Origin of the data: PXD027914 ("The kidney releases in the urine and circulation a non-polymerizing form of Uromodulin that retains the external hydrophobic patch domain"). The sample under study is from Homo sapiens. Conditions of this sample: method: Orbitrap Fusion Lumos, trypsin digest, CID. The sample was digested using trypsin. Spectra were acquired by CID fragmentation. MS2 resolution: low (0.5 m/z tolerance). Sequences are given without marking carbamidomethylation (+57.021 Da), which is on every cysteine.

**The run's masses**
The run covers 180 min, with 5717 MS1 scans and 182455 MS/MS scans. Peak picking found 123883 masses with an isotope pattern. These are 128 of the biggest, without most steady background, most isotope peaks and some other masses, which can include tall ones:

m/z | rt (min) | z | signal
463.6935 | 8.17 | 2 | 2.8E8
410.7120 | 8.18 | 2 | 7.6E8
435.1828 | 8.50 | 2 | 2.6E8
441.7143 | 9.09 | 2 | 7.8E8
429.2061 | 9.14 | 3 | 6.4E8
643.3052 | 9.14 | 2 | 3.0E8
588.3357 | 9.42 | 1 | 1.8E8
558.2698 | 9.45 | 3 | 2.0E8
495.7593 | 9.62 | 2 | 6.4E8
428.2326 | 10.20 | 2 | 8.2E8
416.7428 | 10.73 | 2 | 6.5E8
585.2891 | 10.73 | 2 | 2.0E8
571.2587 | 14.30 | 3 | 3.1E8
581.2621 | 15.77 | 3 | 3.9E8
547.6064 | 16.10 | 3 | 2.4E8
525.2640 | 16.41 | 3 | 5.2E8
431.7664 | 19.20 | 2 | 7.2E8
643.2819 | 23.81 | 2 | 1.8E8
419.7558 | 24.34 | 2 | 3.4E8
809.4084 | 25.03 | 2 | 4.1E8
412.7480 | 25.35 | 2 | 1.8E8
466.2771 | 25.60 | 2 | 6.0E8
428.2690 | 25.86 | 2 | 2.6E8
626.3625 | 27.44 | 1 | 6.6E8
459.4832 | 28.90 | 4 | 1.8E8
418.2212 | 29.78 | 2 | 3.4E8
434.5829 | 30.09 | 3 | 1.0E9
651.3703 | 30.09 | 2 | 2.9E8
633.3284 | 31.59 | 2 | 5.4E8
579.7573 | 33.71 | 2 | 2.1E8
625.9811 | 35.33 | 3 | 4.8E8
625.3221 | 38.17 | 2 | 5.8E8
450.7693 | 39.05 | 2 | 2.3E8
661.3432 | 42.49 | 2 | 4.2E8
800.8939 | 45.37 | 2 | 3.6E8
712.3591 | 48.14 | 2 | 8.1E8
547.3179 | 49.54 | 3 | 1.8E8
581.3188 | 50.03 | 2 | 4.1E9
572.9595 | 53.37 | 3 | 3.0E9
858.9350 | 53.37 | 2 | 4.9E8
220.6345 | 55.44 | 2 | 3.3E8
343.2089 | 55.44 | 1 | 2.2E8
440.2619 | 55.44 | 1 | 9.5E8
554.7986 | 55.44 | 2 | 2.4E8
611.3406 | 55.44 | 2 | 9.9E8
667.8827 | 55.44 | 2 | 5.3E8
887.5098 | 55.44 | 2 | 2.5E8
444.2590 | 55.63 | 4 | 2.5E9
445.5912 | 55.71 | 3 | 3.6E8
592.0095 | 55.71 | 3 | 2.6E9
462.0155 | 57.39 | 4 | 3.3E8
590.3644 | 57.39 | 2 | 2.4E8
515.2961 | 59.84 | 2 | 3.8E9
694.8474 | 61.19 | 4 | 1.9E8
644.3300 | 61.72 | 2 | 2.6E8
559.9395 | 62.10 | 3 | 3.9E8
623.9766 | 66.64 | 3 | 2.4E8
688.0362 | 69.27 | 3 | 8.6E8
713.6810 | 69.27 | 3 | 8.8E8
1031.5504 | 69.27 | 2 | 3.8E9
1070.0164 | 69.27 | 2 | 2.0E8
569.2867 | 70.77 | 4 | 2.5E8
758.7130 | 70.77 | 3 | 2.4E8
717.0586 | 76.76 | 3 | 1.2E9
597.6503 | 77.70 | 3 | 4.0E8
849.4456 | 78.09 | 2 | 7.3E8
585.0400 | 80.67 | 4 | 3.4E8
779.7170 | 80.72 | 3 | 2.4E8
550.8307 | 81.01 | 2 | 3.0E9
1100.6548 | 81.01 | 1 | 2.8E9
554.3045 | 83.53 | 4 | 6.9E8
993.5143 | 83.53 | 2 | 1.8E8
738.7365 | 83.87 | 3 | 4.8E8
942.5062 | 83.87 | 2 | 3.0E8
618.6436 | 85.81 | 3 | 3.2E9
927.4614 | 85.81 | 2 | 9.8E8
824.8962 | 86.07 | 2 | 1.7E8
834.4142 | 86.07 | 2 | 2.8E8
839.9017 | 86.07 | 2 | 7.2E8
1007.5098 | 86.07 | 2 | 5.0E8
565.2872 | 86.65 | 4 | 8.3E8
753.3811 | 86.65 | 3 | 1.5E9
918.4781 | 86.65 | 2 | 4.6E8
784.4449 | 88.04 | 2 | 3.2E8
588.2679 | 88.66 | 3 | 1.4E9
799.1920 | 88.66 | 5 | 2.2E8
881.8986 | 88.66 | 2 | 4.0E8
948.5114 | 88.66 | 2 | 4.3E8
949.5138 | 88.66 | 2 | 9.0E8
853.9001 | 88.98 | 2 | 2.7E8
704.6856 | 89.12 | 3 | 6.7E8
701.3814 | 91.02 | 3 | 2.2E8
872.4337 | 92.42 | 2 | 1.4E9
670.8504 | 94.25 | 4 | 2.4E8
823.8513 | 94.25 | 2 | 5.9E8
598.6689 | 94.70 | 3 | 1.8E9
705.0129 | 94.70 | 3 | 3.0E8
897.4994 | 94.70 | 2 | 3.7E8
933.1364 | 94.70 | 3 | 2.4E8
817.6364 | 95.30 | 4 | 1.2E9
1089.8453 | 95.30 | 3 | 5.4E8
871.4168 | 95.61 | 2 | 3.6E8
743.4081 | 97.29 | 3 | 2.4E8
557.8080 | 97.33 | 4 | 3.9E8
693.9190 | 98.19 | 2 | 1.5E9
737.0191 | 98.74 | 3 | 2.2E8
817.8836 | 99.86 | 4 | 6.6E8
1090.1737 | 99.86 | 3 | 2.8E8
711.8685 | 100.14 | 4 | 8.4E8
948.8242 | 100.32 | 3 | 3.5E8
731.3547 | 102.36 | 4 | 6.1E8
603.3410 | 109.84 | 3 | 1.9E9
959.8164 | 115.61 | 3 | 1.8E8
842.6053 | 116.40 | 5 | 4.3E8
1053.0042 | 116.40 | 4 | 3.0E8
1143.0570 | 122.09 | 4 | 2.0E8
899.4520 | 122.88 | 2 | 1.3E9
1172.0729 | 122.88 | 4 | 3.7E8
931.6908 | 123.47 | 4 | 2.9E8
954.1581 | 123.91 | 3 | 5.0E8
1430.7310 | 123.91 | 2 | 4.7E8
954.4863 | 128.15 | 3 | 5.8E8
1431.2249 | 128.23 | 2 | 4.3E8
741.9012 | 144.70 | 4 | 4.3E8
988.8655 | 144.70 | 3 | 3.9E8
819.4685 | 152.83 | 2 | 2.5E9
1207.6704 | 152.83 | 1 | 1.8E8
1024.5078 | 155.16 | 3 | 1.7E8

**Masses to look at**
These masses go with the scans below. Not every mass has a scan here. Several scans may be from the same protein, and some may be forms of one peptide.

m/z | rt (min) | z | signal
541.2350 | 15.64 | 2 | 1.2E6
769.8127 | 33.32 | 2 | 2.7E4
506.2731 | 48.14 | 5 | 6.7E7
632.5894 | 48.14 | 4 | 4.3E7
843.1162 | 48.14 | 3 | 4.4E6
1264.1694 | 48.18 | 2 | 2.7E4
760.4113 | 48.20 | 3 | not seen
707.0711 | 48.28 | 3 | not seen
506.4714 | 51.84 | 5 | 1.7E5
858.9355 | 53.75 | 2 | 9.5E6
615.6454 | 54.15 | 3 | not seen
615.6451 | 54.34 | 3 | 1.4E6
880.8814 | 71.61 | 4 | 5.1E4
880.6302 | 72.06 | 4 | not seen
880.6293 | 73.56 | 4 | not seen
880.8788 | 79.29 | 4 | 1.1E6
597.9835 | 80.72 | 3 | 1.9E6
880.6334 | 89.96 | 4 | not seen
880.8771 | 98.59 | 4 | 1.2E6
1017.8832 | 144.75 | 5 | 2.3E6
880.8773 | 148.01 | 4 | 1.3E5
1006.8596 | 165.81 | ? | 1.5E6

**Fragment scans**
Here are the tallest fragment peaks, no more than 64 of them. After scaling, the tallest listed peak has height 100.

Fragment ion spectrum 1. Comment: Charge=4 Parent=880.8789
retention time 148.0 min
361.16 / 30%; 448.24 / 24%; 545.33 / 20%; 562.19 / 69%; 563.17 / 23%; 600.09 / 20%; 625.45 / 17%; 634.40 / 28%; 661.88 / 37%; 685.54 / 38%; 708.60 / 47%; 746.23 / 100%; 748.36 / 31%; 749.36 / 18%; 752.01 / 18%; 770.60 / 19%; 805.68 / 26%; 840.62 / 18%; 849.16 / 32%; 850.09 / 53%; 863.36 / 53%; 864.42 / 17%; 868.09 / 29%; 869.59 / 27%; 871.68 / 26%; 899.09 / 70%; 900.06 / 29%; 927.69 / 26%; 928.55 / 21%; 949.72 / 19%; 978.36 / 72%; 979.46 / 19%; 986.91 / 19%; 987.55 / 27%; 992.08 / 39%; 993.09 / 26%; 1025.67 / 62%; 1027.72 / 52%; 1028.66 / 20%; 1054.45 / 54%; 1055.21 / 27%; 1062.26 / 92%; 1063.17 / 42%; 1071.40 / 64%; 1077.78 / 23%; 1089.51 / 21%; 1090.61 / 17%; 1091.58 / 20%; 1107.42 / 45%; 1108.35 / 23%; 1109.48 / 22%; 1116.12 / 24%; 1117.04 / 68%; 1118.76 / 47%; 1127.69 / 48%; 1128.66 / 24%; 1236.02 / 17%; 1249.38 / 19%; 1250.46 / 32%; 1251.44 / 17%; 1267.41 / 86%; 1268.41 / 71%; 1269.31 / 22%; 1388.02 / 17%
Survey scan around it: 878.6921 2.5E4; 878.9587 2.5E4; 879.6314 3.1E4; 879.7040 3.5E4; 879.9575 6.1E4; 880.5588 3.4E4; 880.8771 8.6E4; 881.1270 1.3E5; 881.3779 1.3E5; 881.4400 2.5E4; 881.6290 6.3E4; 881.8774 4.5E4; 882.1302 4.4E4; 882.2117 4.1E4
Peaks accounted for: y3 +GER at 361.16; y4 +S at 448.24; y5 +N at 562.19; y6 +W at 748.36; y7 +D at 863.36; y8 +D at 978.36; y9 +E at 1107.42; y10 +C at 1267.41; y10^2 at 634.40; b14^2 at 770.60; b16^2 +SA at 849.16; b17^2 +V at 899.09; b18^2 +G at 927.69; b19^2 +E at 992.08; b19^3 at 661.88; b20^2 +A at 1027.72; b20^3 at 685.54; b21^2 +S at 1071.40; b22^2 +I at 1127.69; b22^3 at 752.01; b23^3 +C at 805.68; b29^3 at 1054.45; y10-H2O at 1249.38; y5 iso1 at 563.17; y6 iso1 at 749.36; y7 iso1 at 864.42; y8 iso1 at 979.46; y9 iso1 at 1108.35; y10 iso1 at 1268.41
Match: THTN[Deamidated]ISESHPN[Deamidated]ATFSAVGEASICEDDWNSGER (98%)
Protein: Immunoglobulin heavy constant mu (IGHM, P01871)

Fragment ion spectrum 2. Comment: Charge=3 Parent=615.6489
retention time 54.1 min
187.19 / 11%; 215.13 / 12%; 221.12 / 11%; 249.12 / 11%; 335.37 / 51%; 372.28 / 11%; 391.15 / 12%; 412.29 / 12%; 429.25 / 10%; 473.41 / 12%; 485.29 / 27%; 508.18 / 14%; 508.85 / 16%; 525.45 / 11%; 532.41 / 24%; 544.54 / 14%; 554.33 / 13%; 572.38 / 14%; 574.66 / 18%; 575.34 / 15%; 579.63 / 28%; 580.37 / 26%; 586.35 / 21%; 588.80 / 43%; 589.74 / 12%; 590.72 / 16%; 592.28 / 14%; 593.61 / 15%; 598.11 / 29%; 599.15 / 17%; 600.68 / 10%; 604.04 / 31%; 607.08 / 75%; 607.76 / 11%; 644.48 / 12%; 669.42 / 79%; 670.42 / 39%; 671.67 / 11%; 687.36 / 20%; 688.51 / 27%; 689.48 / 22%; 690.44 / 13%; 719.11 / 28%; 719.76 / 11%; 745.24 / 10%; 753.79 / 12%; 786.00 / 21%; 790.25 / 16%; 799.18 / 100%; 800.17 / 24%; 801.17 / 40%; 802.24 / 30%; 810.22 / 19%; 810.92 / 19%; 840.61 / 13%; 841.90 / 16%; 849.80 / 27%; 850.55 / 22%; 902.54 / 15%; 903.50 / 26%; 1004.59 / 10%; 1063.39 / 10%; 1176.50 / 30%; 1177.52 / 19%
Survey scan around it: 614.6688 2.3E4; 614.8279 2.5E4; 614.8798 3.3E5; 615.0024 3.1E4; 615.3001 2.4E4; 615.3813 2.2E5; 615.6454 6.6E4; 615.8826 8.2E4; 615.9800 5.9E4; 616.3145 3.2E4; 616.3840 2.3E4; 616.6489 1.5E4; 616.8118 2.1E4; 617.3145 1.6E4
Peaks accounted for: y4 at 485.29; y5 +S at 572.38; y6 +P at 669.42; y6^2 at 335.37; y13^2 at 719.11; y14^2 +C at 799.18; b2 +FT at 249.12; b9 at 1063.39; b9^2 at 532.41; b10 +L at 1176.50; b10^2 at 588.80; b14^2 at 786.00; y5-H2O at 554.33; b3-H2O at 391.15; a2 at 221.12; y15^2 or b15^2 at 849.80; y6 iso1 at 670.42; b10 iso1 at 1177.52
Match: FTCTVTHTDLPSPLKQ (99%)
Protein: Immunoglobulin heavy constant mu (IGHM, P01871) (or a close relative)

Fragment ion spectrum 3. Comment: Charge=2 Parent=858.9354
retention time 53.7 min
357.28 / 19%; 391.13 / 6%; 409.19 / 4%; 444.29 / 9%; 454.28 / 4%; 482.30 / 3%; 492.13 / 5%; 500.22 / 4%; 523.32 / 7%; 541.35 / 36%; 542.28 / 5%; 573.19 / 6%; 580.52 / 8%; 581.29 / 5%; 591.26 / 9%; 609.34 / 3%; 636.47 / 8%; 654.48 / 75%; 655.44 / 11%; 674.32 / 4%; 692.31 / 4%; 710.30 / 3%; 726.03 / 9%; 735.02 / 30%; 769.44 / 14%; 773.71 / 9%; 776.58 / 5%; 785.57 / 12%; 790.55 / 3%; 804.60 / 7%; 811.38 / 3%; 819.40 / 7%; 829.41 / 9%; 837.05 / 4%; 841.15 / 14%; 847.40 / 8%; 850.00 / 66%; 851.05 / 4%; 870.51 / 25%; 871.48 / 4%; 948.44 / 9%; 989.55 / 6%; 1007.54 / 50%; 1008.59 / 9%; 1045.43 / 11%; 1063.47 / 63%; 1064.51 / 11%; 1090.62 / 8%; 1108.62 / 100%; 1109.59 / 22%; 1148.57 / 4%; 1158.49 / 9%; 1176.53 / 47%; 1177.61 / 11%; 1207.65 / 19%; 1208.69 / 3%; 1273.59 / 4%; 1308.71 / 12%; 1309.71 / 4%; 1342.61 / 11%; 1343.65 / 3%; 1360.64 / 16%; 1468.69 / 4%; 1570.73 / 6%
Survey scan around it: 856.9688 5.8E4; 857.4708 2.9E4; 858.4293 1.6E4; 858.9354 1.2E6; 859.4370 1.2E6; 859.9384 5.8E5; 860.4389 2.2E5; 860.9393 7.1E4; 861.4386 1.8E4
Compared with scan 2, the neutral mass is about 128.07 Da lighter. Recurring here: scan 2's b9 and b10. Moved by the same mass, divided by the ion's charge: that scan's y4 to 357.28 (y3 here), y5 to 444.29 (y4 here), y6 to 541.35 (y5 here), y14^2 to 735.02 (y13^2 here).
Peaks accounted for: y3 +PLK at 357.28; y4 +S at 444.29; y5 +P at 541.35; y6 +L at 654.48; y7 +D at 769.44; y8 +T at 870.51; y9 +H at 1007.54; y10 +T at 1108.62; y11 +V at 1207.65; y12 +T at 1308.71; y13 +C at 1468.69; y13^2 at 735.02; y14^2 +T at 785.57; b3 +FTC at 409.19; b5 +TV at 609.34; b6 +T at 710.30; b7 +H at 847.40; b8 +T at 948.44; b9 +D at 1063.47; b10 +L at 1176.53; b11 +P at 1273.59; b12 +S at 1360.64; b14 +PL at 1570.73; y5-H2O at 523.32; y6-H2O at 636.47; y9-H2O at 989.55; y10-H2O at 1090.62; y13-H2O^2 at 726.03; b3-H2O at 391.13; b4-H2O at 492.13; b5-H2O at 591.26; b6-H2O at 692.31; b7-H2O at 829.41; b9-H2O at 1045.43; b10-H2O at 1158.49; b12-H2O at 1342.61; a4 at 482.30; a7 at 819.40; a10 at 1148.57; parent-H2O^2 at 850.00; y5 iso1 at 542.28; y6 iso1 at 655.44; y8 iso1 at 871.48; y9 iso1 at 1008.59; b9 iso1 at 1064.51; y10 iso1 at 1109.59; b10 iso1 at 1177.61; y11 iso1 at 1208.69; y12 iso1 at 1309.71
Match: FTCTVTHTDLPSPLK (99%)
Protein: Immunoglobulin heavy constant mu (IGHM, P01871) (or a close relative)

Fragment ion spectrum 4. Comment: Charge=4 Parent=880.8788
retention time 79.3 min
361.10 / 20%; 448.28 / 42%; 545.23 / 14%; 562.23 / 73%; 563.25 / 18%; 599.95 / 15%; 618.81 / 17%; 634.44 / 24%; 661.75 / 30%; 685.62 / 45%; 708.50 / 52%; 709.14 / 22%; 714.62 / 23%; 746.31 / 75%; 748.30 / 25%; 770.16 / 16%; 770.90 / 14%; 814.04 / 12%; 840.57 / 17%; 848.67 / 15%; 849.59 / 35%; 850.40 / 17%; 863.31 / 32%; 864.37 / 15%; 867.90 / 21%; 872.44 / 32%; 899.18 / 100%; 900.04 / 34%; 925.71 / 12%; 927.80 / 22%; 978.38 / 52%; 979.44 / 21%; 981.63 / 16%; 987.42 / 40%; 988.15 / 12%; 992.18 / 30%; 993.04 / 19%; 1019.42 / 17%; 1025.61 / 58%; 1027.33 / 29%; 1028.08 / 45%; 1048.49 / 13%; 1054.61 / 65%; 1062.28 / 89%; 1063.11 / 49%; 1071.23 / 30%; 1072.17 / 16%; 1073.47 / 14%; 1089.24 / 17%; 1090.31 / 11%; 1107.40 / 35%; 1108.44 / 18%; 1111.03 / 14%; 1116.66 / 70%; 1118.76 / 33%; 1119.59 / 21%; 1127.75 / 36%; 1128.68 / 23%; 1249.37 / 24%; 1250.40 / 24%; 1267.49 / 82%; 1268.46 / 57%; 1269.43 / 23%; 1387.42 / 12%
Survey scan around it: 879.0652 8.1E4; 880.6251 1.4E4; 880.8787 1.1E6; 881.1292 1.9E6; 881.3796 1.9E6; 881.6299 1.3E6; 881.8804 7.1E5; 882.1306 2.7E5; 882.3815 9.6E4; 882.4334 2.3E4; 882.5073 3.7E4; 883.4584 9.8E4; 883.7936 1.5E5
Same precursor as scan 1, but 69 min earlier. Recurring here: scan 1's y4, y5, y6, y7, y8, y9, y10 and y10^2.
Peaks accounted for: y3 +GER at 361.10; y4 +S at 448.28; y5 +N at 562.23; y6 +W at 748.30; y7 +D at 863.31; y8 +D at 978.38; y9 +E at 1107.40; y10 +C at 1267.49; y10^2 at 634.44; b15^2 at 814.04; b16^2 +A at 849.59; b17^2 +V at 899.18; b18^2 +G at 927.80; b18^3 at 618.81; b19^2 +E at 992.18; b19^3 at 661.75; b20^2 +A at 1027.33; b20^3 at 685.62; b21^2 +S at 1071.23; b21^3 at 714.62; b22^2 +I at 1127.75; b26^2 at 1387.42; b27^3 +W at 987.42; y5-NH3 at 545.23; y10-H2O at 1249.37; b16-H2O^2 at 840.57; y5 iso1 at 563.25; y7 iso1 at 864.37; y8 iso1 at 979.44; y9 iso1 at 1108.44; y10 iso1 at 1268.46
Match: THTN[Deamidated]ISESHPN[Deamidated]ATFSAVGEASICEDDWNSGER (75%)
Protein: Immunoglobulin heavy constant mu (IGHM, P01871), if the peptide is right

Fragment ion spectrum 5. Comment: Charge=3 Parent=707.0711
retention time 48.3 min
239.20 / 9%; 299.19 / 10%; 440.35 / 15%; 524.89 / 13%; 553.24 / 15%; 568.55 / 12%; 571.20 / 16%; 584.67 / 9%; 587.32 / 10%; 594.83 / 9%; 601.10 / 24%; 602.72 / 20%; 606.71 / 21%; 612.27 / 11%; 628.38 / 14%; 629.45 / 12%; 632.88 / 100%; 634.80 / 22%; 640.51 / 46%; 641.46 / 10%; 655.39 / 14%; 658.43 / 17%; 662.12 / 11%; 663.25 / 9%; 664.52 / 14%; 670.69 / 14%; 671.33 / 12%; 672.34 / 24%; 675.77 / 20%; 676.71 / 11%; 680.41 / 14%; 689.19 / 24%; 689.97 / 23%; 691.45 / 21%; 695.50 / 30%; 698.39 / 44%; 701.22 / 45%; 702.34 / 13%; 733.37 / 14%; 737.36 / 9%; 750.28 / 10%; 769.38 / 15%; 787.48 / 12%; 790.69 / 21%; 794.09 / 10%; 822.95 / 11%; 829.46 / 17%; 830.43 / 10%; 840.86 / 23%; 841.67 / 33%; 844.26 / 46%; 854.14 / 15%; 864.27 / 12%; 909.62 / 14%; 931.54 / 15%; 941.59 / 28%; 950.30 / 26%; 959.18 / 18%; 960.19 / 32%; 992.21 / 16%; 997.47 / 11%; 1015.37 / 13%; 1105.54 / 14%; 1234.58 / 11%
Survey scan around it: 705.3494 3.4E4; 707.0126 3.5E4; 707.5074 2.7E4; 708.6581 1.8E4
Peaks accounted for: y7 at 829.46; y10^2 +PLK at 584.67; y13^2 +LPS at 733.37; y14^2 +D at 790.69; y15^2 +T at 840.86; y16^2 +H at 909.62; y17^2 +T at 960.19; y17^3 at 640.51; b6 at 655.39; y7 iso1 at 830.43
Match: TVTHTDLPSPLKQTISRPK (90%)
Protein: Immunoglobulin heavy constant mu (IGHM, P01871) (or a close relative)

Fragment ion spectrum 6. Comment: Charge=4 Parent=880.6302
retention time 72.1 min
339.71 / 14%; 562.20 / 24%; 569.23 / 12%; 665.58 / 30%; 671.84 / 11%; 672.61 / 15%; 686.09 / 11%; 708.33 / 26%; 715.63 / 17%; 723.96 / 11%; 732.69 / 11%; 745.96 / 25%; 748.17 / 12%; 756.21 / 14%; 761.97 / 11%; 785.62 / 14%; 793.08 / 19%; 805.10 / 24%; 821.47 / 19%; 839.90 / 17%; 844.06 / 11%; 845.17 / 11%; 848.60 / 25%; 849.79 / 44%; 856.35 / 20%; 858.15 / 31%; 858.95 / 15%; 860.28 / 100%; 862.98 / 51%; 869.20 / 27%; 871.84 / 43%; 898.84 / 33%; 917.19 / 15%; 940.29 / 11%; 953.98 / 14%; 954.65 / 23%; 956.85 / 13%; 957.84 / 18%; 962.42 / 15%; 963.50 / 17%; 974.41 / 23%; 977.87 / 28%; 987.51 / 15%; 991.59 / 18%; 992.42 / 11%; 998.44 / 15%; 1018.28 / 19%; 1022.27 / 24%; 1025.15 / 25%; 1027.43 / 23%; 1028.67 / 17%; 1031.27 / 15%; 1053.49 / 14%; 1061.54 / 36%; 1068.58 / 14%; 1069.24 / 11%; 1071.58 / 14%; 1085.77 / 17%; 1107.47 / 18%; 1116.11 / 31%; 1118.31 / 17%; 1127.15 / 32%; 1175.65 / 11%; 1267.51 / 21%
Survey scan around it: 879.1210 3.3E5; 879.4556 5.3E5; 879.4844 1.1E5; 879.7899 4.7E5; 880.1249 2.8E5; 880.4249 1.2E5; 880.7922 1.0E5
Peaks accounted for: y5 at 562.20; y6 +W at 748.17; y9 +EDD at 1107.47; y10 +C at 1267.51; b17^2 at 898.84; b22^2 at 1127.15; b21-H2O^2 at 1061.54; y15^2 or y7 at 862.98; y18^2 or b19^2 at 991.59
Match: THTNISESHPN[Deamidated]ATFSAVGEASICEDDWNSGER (35%); else THTN[Deamidated]ISESHPNATFSAVGEASICEDDWNSGER (35%)
Protein: Immunoglobulin heavy constant mu (IGHM, P01871), if the peptide is right

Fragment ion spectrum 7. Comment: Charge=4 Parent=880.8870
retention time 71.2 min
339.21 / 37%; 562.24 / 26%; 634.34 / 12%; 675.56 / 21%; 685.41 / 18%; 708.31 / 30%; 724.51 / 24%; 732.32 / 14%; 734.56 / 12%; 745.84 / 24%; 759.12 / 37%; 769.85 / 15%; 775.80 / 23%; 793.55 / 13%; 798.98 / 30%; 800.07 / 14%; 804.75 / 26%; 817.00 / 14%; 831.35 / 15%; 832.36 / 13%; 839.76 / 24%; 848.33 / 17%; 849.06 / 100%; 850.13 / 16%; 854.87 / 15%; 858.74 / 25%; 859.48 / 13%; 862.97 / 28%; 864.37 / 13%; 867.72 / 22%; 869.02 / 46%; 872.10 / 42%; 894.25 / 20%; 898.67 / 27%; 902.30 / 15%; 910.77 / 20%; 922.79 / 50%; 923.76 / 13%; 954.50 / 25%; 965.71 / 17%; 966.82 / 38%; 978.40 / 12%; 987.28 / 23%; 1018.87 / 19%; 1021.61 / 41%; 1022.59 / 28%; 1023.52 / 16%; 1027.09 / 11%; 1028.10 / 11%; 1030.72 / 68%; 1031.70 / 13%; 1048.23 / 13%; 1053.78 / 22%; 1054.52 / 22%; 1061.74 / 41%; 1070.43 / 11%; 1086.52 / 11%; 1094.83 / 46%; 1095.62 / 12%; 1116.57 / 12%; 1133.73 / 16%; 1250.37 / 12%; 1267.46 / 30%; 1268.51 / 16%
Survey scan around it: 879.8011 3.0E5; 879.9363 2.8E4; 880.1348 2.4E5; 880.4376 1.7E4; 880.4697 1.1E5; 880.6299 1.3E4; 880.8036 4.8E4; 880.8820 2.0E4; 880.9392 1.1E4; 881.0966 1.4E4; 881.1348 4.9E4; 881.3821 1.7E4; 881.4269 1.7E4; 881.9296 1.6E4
Peaks accounted for: y5 at 562.24; y8 +DDW at 978.40; y10 +CE at 1267.46; y10^2 at 634.34; y12^2 +SI at 734.56; y30^3 at 1094.83; b16^2 at 849.06; b17^2 +V at 898.67; b20^2 +GEA at 1027.09; b21^2 +S at 1070.43; b10-H2O at 1086.52; b21-H2O^2 at 1061.74; b14^2 or y13^2 at 769.85; y10 iso1 at 1268.51
Match: THTNISESHPN[Deamidated]ATFSAVGEASICEDDWNSGER as its M+1 isotope (40%); else THTN[Deamidated]ISESHPNATFSAVGEASICEDDWNSGER as its M+1 isotope (30%); else THTNISESHPNATFSAVGEASICEDDWNSGER as its M+2 isotope (15%)
Protein: Immunoglobulin heavy constant mu (IGHM, P01871)

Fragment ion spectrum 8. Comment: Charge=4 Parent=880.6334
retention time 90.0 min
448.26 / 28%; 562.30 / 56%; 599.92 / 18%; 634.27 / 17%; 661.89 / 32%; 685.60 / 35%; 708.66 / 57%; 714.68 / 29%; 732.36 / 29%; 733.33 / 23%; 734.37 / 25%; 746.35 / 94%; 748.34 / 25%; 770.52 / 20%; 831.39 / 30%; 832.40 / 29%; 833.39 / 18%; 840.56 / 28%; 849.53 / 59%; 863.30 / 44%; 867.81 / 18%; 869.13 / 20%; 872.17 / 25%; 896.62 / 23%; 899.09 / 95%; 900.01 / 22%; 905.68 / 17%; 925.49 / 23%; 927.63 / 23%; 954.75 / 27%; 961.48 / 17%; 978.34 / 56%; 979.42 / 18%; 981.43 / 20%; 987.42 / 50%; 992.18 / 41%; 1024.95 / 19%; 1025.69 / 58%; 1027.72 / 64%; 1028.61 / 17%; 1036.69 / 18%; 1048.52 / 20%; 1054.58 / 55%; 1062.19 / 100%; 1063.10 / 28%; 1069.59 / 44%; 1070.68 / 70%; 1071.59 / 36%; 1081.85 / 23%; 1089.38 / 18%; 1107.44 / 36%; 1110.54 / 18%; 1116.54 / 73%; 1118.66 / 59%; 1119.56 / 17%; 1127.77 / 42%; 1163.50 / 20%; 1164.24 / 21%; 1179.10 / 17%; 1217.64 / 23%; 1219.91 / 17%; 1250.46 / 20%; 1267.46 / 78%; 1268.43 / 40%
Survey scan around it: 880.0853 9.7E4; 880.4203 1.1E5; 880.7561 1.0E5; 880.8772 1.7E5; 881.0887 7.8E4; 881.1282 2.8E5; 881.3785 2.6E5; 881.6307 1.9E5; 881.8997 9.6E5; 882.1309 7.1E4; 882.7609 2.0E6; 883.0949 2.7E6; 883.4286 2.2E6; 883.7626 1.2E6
Peaks accounted for: y4 at 448.26; y5 +N at 562.30; y6 +W at 748.34; y7 +D at 863.30; y8 +D at 978.34; y9 +E at 1107.44; y10 +C at 1267.46; y10^2 at 634.27; y12^2 +SI at 734.37; b21^2 at 1070.68; y9-H2O at 1089.38; y10-NH3 at 1250.46; y8 iso1 at 979.42; y10 iso1 at 1268.43
Match: THTNISESHPN[Deamidated]ATFSAVGEASICEDDWNSGER (30%); else THTN[Deamidated]ISESHPNATFSAVGEASICEDDWNSGER (25%); else THTNISESHPNATFSAVGEASICEDDWNSGER as its M+1 isotope (20%)
Protein: Immunoglobulin heavy constant mu (IGHM, P01871), if the peptide is right

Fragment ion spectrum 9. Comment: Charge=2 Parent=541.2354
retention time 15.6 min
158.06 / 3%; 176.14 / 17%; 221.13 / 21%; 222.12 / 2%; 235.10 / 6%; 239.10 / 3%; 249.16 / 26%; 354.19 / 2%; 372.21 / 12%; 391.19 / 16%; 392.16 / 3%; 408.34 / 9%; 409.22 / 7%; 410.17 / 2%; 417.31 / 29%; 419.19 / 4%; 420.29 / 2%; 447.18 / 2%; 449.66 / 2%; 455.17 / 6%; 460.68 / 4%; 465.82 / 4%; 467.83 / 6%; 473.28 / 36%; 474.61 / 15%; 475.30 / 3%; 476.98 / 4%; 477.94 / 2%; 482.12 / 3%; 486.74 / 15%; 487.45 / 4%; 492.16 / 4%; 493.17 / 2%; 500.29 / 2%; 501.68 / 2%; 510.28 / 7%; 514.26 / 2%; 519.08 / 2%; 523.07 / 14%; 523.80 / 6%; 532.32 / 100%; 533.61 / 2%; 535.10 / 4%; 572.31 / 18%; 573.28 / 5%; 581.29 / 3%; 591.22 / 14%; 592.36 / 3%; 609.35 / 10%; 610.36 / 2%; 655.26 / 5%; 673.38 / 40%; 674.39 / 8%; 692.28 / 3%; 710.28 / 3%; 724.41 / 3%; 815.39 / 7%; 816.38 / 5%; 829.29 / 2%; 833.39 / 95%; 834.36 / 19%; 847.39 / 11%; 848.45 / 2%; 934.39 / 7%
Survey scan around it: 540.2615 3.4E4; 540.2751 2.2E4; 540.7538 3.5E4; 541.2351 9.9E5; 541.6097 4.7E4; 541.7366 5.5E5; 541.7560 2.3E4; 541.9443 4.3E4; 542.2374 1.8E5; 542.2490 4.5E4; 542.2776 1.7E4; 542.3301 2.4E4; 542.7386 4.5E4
Compared with scan 3, the neutral mass is about 635.40 Da lighter. The peaks in common include that scan's b3, b5, b6 and b7. Moved by the same mass: scan 3's y8 to 235.10 (y2 here), y9 to 372.21 (y3 here), y10 to 473.28 (y4 here), y11 to 572.31 (y5 here), y12 to 673.38 (y6 here).
Peaks accounted for: y2 +TD at 235.10; y3 +H at 372.21; y4 +T at 473.28; y5 +V at 572.31; y6 +T at 673.38; y7 +C at 833.39; y7^2 at 417.31; y8 +T at 934.39; y8^2 at 467.83; b2 +FT at 249.16; b3 +C at 409.22; b4 +T at 510.28; b5 +V at 609.35; b6 +T at 710.28; b7 +H at 847.39; y3-H2O at 354.19; y4-H2O at 455.17; y6-H2O at 655.26; y7-H2O at 815.39; y7-H2O^2 at 408.34; b3-H2O at 391.19; b4-H2O at 492.16; b5-H2O at 591.22; b6-H2O at 692.28; a2 at 221.13; a5 at 581.29; parent-H2O^2 at 532.32; b3-H2O iso1 at 392.16; b3 iso1 at 410.17; y5 iso1 at 573.28; b5-H2O iso1 at 592.36; b5 iso1 at 610.36; y6 iso1 at 674.39; y7 iso1 at 834.36; b7 iso1 at 848.45
Match: FTCTVTHTD (99%)
Protein: Immunoglobulin heavy constant mu (IGHM, P01871) (or a close relative)

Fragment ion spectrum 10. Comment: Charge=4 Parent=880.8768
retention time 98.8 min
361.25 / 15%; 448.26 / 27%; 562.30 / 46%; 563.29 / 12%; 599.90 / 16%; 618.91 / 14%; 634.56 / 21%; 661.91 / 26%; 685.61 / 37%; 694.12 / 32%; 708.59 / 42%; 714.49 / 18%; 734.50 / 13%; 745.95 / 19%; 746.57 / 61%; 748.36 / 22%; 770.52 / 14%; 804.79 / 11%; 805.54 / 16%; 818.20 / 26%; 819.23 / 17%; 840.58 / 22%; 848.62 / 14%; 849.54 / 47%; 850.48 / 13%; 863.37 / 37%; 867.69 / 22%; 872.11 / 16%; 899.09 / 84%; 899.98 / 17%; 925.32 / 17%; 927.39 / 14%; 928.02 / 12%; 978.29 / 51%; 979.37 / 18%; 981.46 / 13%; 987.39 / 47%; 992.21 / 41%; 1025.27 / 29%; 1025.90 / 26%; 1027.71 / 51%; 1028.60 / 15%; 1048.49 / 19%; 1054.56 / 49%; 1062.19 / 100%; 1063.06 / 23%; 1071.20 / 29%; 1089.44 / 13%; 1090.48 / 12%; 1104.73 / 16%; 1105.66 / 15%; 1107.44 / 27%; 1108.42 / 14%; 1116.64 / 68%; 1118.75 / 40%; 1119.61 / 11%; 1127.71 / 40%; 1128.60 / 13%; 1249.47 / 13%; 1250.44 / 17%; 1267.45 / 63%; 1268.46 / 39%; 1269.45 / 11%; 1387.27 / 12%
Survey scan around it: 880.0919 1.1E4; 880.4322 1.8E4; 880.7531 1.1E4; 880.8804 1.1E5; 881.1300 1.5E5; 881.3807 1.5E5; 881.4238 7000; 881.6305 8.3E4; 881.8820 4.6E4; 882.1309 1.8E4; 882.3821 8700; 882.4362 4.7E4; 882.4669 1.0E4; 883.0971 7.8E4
The same precursor as scan 1, but 49 min earlier. The peaks in common include that scan's y3, y4, y5, y6, y7, y8, y9 and y10.
Peaks accounted for: y3 +GER at 361.25; y4 +S at 448.26; y5 +N at 562.30; y6 +W at 748.36; y7 +D at 863.37; y8 +D at 978.29; y9 +E at 1107.44; y10 +C at 1267.45; y12^2 +SI at 734.50; b14^2 at 770.52; b16^2 +SA at 849.54; b17^2 +V at 899.09; b17^3 at 599.90; b18^2 +G at 927.39; b18^3 at 618.91; b19^2 +E at 992.21; b19^3 at 661.91; b20^2 +A at 1027.71; b20^3 at 685.61; b21^2 +S at 1071.20; b22^2 +I at 1127.71; b26^2 at 1387.27; b26^3 at 925.32; b27^3 +W at 987.39; y9-H2O at 1089.44; y10-H2O at 1249.47; y10-NH3 at 1250.44; b16-H2O^2 at 840.58; b21-H2O^2 at 1062.19; b22-H2O^2 at 1118.75; y5 iso1 at 563.29; y8 iso1 at 979.37; y9 iso1 at 1108.42; y10 iso1 at 1268.46
Match: THTN[Deamidated]ISESHPN[Deamidated]ATFSAVGEASICEDDWNSGER (80%)
Protein: Immunoglobulin heavy constant mu (IGHM, P01871), if the peptide is right

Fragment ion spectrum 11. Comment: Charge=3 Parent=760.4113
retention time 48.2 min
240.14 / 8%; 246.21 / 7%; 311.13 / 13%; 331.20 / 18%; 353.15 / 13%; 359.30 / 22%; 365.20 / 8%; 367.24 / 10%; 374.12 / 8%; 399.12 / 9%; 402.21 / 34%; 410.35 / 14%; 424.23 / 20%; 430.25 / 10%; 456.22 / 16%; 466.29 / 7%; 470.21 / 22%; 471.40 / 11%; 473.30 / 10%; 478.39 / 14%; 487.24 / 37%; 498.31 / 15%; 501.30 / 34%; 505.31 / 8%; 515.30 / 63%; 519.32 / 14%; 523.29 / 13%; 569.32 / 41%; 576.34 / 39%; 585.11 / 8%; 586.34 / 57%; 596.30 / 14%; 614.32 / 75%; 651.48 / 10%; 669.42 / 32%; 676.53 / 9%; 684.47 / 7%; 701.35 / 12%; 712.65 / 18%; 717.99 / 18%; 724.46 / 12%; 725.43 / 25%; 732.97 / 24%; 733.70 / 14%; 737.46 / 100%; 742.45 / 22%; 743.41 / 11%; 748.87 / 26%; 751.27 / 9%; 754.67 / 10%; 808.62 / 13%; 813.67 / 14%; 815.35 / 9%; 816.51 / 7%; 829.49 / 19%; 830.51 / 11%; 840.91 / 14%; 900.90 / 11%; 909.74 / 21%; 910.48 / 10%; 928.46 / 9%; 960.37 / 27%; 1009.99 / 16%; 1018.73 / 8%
Relative to scan 5, this peptide measures about 160.02 Da heavier. The peaks in common include scan 5's y7, y13^2, y16^2 and y17^2. Shifted by that mass: scan 5's b6 to 815.35 (b7 here).
Peaks accounted for: y4 at 487.24; y6 +TI at 701.35; y7 +Q at 829.49; y12^2 at 676.53; y13^2 +L at 732.97; y16^2 +HTD at 909.74; y17^2 +T at 960.37; b7 at 815.35; b8 +L at 928.46; b18^2 at 1018.73; y6-NH3 at 684.47; b8-H2O at 910.48; y15^2 or b15^2 at 840.91; parent-H2O^3 at 754.67; y7 iso1 at 830.51
Match: CTVTHTDLPSPLKQTISRPK (99%)
Protein: Immunoglobulin heavy constant mu (IGHM, P01871) (or a close relative)

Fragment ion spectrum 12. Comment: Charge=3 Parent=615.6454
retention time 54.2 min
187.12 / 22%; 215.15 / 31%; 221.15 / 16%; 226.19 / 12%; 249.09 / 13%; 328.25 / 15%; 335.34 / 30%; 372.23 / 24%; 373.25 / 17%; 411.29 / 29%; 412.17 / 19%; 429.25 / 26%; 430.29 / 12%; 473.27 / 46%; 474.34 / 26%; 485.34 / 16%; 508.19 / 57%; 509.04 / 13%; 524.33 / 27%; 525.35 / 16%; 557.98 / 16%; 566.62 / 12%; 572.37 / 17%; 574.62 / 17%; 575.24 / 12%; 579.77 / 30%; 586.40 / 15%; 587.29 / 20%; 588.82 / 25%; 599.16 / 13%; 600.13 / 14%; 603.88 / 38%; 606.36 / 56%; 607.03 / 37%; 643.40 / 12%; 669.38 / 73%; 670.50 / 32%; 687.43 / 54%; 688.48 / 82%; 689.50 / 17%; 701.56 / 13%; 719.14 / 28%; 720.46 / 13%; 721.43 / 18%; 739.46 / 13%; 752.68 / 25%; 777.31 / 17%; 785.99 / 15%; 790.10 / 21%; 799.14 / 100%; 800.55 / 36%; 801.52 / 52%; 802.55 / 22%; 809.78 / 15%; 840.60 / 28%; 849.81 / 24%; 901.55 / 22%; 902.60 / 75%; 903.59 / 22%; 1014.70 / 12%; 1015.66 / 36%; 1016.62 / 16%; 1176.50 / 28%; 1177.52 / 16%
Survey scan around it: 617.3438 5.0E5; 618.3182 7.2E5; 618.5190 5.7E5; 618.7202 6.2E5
Same precursor as scan 2 and at about the same time. Shared peaks include scan 2's b10^2, b14^2, y4, y5, y6, y6^2, y13^2 and y14^2.
Peaks accounted for: y4 at 485.34; y5 +S at 572.37; y6 +P at 669.38; y6^2 at 335.34; y13^2 at 719.14; y14^2 +C at 799.14; b2 +FT at 249.09; b10 at 1176.50; b10^2 at 588.82; b14^2 at 785.99; b10-H2O^2 at 579.77; b13-H2O^2 at 720.46; a2 at 221.15; y15^2 or b15^2 at 849.81; y6 iso1 at 670.50; b10 iso1 at 1177.52
Match: FTCTVTHTDLPSPLKQ (99%)
Protein: Immunoglobulin heavy constant mu (IGHM, P01871) (or a close relative)

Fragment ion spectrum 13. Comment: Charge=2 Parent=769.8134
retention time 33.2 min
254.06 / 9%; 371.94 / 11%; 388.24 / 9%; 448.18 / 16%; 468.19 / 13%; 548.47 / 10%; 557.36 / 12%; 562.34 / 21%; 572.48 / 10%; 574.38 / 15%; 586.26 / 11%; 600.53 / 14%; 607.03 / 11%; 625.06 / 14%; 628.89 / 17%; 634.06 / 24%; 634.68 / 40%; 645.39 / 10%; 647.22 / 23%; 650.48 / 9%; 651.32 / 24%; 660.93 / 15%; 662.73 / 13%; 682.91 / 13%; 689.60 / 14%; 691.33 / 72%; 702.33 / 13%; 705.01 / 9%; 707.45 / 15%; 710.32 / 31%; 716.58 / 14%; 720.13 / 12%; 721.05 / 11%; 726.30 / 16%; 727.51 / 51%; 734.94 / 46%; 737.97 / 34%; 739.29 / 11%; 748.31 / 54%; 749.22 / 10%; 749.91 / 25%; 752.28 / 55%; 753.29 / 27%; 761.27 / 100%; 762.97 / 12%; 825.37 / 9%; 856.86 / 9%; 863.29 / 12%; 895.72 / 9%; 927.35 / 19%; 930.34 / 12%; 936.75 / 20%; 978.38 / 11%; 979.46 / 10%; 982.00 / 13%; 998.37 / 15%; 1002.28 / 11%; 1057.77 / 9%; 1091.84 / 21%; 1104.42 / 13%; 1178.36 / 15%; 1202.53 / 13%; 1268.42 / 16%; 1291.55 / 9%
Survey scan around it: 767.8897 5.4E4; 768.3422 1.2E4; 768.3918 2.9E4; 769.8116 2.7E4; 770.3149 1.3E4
Relative to scan 1, the neutral mass is about 1981.87 Da lighter. Shared peaks include scan 1's y4, y5, y6, y7, y8 and y10^2.
Peaks accounted for: y4 at 448.18; y5 +N at 562.34; y6 +W at 748.31; y7 +D at 863.29; y8 +D at 978.38; y10^2 +CE at 634.68; b10 at 1178.36; b3-H2O at 254.06; parent-H2O^2 at 761.27; y6 iso1 at 749.22
Match: ASICEDDWNSGER (99%)
Protein: Immunoglobulin heavy constant mu (IGHM, P01871)

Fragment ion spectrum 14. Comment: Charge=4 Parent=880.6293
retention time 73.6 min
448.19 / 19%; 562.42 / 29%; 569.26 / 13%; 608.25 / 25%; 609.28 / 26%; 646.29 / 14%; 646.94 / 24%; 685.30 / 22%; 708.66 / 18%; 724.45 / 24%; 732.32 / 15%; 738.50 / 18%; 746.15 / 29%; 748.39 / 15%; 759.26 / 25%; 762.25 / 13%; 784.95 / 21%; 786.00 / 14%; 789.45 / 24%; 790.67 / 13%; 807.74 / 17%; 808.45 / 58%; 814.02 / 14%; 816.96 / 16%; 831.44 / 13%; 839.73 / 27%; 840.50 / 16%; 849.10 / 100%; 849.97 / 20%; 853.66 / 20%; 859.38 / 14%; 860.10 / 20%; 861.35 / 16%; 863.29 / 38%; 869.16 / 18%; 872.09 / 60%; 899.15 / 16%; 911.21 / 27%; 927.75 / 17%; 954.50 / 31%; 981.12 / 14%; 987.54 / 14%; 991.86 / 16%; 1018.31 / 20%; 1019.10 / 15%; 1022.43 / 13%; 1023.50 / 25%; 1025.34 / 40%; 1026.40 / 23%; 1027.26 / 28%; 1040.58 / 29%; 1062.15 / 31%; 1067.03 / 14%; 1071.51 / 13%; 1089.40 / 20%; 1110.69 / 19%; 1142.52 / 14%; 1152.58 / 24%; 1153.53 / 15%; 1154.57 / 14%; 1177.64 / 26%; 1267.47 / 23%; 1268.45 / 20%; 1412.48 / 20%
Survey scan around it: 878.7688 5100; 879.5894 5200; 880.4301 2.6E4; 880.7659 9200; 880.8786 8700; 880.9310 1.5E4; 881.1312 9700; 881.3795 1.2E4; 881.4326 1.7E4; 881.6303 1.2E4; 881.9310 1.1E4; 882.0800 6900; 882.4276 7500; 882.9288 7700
Peaks accounted for: y4 at 448.19; y5 +N at 562.42; y6 +W at 748.39; y7 +D at 863.29; y10 +CED at 1267.47; b16^2 at 849.10; b20^2 at 1027.26; y9-H2O at 1089.40; y18^2 or b19^2 at 991.86; y10 iso1 at 1268.45
Match: THTNISESHPN[Deamidated]ATFSAVGEASICEDDWNSGER (35%); else THTN[Deamidated]ISESHPNATFSAVGEASICEDDWNSGER (30%)
Protein: Immunoglobulin heavy constant mu (IGHM, P01871), if the peptide is right

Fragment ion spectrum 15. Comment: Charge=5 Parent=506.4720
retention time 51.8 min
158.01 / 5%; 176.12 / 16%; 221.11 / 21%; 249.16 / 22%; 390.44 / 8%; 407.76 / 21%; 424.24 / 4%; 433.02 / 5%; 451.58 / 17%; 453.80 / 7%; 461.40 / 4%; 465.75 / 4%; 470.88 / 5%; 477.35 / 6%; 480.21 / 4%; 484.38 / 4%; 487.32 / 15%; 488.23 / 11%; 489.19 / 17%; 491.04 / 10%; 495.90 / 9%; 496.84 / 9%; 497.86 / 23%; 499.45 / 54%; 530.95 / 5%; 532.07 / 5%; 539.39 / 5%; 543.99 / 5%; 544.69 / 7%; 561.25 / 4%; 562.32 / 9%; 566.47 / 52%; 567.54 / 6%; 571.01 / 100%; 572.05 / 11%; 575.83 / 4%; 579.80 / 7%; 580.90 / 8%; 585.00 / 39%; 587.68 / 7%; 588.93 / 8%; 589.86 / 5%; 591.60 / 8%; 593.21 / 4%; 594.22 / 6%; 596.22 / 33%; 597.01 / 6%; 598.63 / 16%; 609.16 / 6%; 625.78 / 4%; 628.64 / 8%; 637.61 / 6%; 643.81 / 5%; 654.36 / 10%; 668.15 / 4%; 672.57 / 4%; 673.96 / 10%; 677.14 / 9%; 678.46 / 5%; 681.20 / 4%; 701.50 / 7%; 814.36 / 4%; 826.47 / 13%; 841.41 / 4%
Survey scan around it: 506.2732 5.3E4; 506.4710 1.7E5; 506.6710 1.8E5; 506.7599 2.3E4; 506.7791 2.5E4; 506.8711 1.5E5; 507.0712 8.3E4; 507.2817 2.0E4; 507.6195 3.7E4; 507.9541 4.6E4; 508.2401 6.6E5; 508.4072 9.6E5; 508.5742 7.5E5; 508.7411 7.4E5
Peaks accounted for: y4 at 487.32; y6 +TI at 701.50; y10^2 at 585.00; y12^2 +PS at 677.14; y18^3 at 673.96; b2 +FT at 249.16; b5 +CTV at 609.16; a2 at 221.11; y11^2 or b11-H2O^2 at 628.64
Match: FTCTVTHTDLPSPLKQ[Deamidated]TISRPK (90%)
Protein: Immunoglobulin heavy constant mu (IGHM, P01871) (or a close relative)

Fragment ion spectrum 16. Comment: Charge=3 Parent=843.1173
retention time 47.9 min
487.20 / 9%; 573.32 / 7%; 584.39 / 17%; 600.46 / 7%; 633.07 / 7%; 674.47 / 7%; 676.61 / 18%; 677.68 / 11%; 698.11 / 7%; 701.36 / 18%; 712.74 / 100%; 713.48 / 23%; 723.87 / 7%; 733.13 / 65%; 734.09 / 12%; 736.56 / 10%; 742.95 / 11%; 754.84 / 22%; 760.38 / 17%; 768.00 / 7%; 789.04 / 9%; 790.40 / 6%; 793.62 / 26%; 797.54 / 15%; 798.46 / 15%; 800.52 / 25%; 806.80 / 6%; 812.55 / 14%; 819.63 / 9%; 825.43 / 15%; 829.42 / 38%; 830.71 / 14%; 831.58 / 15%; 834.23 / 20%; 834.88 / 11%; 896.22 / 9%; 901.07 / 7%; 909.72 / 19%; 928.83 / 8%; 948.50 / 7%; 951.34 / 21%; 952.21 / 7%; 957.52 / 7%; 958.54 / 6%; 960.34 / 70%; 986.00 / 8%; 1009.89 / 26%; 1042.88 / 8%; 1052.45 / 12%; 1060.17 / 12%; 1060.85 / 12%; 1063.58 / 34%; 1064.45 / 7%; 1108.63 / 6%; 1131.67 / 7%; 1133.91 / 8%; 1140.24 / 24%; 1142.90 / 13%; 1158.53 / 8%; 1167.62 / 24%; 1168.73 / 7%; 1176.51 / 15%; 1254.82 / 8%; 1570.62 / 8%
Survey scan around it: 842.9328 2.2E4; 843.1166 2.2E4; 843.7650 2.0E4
Against scan 11, the neutral mass is about 248.12 Da heavier. Shared peaks include that scan's y4, y6, y7, y12^2, y13^2, y16^2 and y17^2. Shifted by that mass, divided by the ion's charge: that scan's b7 to 1063.58 (b9 here), b8 to 1176.51 (b10 here), b18^2 to 1142.90 (b20^2 here).
Peaks accounted for: y4 at 487.20; y5 +I at 600.46; y6 +T at 701.36; y7 +Q at 829.42; y8 +K at 957.52; y10 +PL at 1167.62; y10^2 at 584.39; y11 +S at 1254.82; y12^2 +P at 676.61; y13^2 +L at 733.13; y14^2 +D at 790.40; y16^2 +HT at 909.72; y17^2 +T at 960.34; y18^2 +V at 1009.89; y19^2 +T at 1060.17; y20^2 +C at 1140.24; y20^3 at 760.38; b8 at 948.50; b9 +D at 1063.58; b10 +L at 1176.51; b14 at 1570.62; b20^2 at 1142.90; y13-H2O^2 at 723.87; b10-H2O at 1158.53; y10 iso1 at 1168.73
Match: FTCTVTHTDLPSPLKQTISRPK (99%)
Protein: Immunoglobulin heavy constant mu (IGHM, P01871) (or a close relative)

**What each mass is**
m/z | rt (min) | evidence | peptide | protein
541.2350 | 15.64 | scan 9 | FTCTVTHTD | IGHM (or a close relative)
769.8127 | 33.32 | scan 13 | ASICEDDWNSGER | IGHM
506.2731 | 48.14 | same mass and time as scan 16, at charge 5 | FTCTVTHTDLPSPLKQTISRPK | IGHM (or a close relative)
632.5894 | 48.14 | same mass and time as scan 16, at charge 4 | FTCTVTHTDLPSPLKQTISRPK | IGHM (or a close relative)
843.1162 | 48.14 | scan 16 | FTCTVTHTDLPSPLKQTISRPK | IGHM (or a close relative)
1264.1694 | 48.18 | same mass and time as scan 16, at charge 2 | FTCTVTHTDLPSPLKQTISRPK | IGHM (or a close relative)
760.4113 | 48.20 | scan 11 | CTVTHTDLPSPLKQTISRPK | IGHM (or a close relative)
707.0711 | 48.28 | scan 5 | TVTHTDLPSPLKQTISRPK | IGHM (or a close relative)
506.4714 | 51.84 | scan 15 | FTCTVTHTDLPSPLKQ[Deamidated]TISRPK | IGHM (or a close relative)
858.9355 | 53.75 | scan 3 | FTCTVTHTDLPSPLK | IGHM (or a close relative)
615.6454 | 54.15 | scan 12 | FTCTVTHTDLPSPLKQ | IGHM (or a close relative)
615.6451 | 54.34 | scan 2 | FTCTVTHTDLPSPLKQ | IGHM (or a close relative)
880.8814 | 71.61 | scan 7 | THTNISESHPN[Deamidated]ATFSAVGEASICEDDWNSGER as its M+1 isotope (uncertain) | IGHM
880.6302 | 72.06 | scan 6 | THTNISESHPN[Deamidated]ATFSAVGEASICEDDWNSGER (only a guess) | IGHM, if the peptide is right
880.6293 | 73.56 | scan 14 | THTNISESHPN[Deamidated]ATFSAVGEASICEDDWNSGER (only a guess) | IGHM, if the peptide is right
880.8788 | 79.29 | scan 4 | THTN[Deamidated]ISESHPN[Deamidated]ATFSAVGEASICEDDWNSGER (uncertain) | IGHM, if the peptide is right
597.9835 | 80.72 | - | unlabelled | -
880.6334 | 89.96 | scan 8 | THTNISESHPN[Deamidated]ATFSAVGEASICEDDWNSGER (only a guess) | IGHM, if the peptide is right
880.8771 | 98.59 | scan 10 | THTN[Deamidated]ISESHPN[Deamidated]ATFSAVGEASICEDDWNSGER (uncertain) | IGHM, if the peptide is right
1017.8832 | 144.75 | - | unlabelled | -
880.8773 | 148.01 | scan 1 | THTN[Deamidated]ISESHPN[Deamidated]ATFSAVGEASICEDDWNSGER | IGHM
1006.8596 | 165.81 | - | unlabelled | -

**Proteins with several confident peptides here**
- Scans 1, 2, 3, 5, 7, 9, 11, 12, 13, 15 and 16: 8 peptides of Immunoglobulin heavy constant mu (IGHM, P01871). These scans cover residues 269-322 of its 474 residues. 6 of the peptides could also come from a close relative. Scans 4, 6, 8, 10 and 14 may belong here too.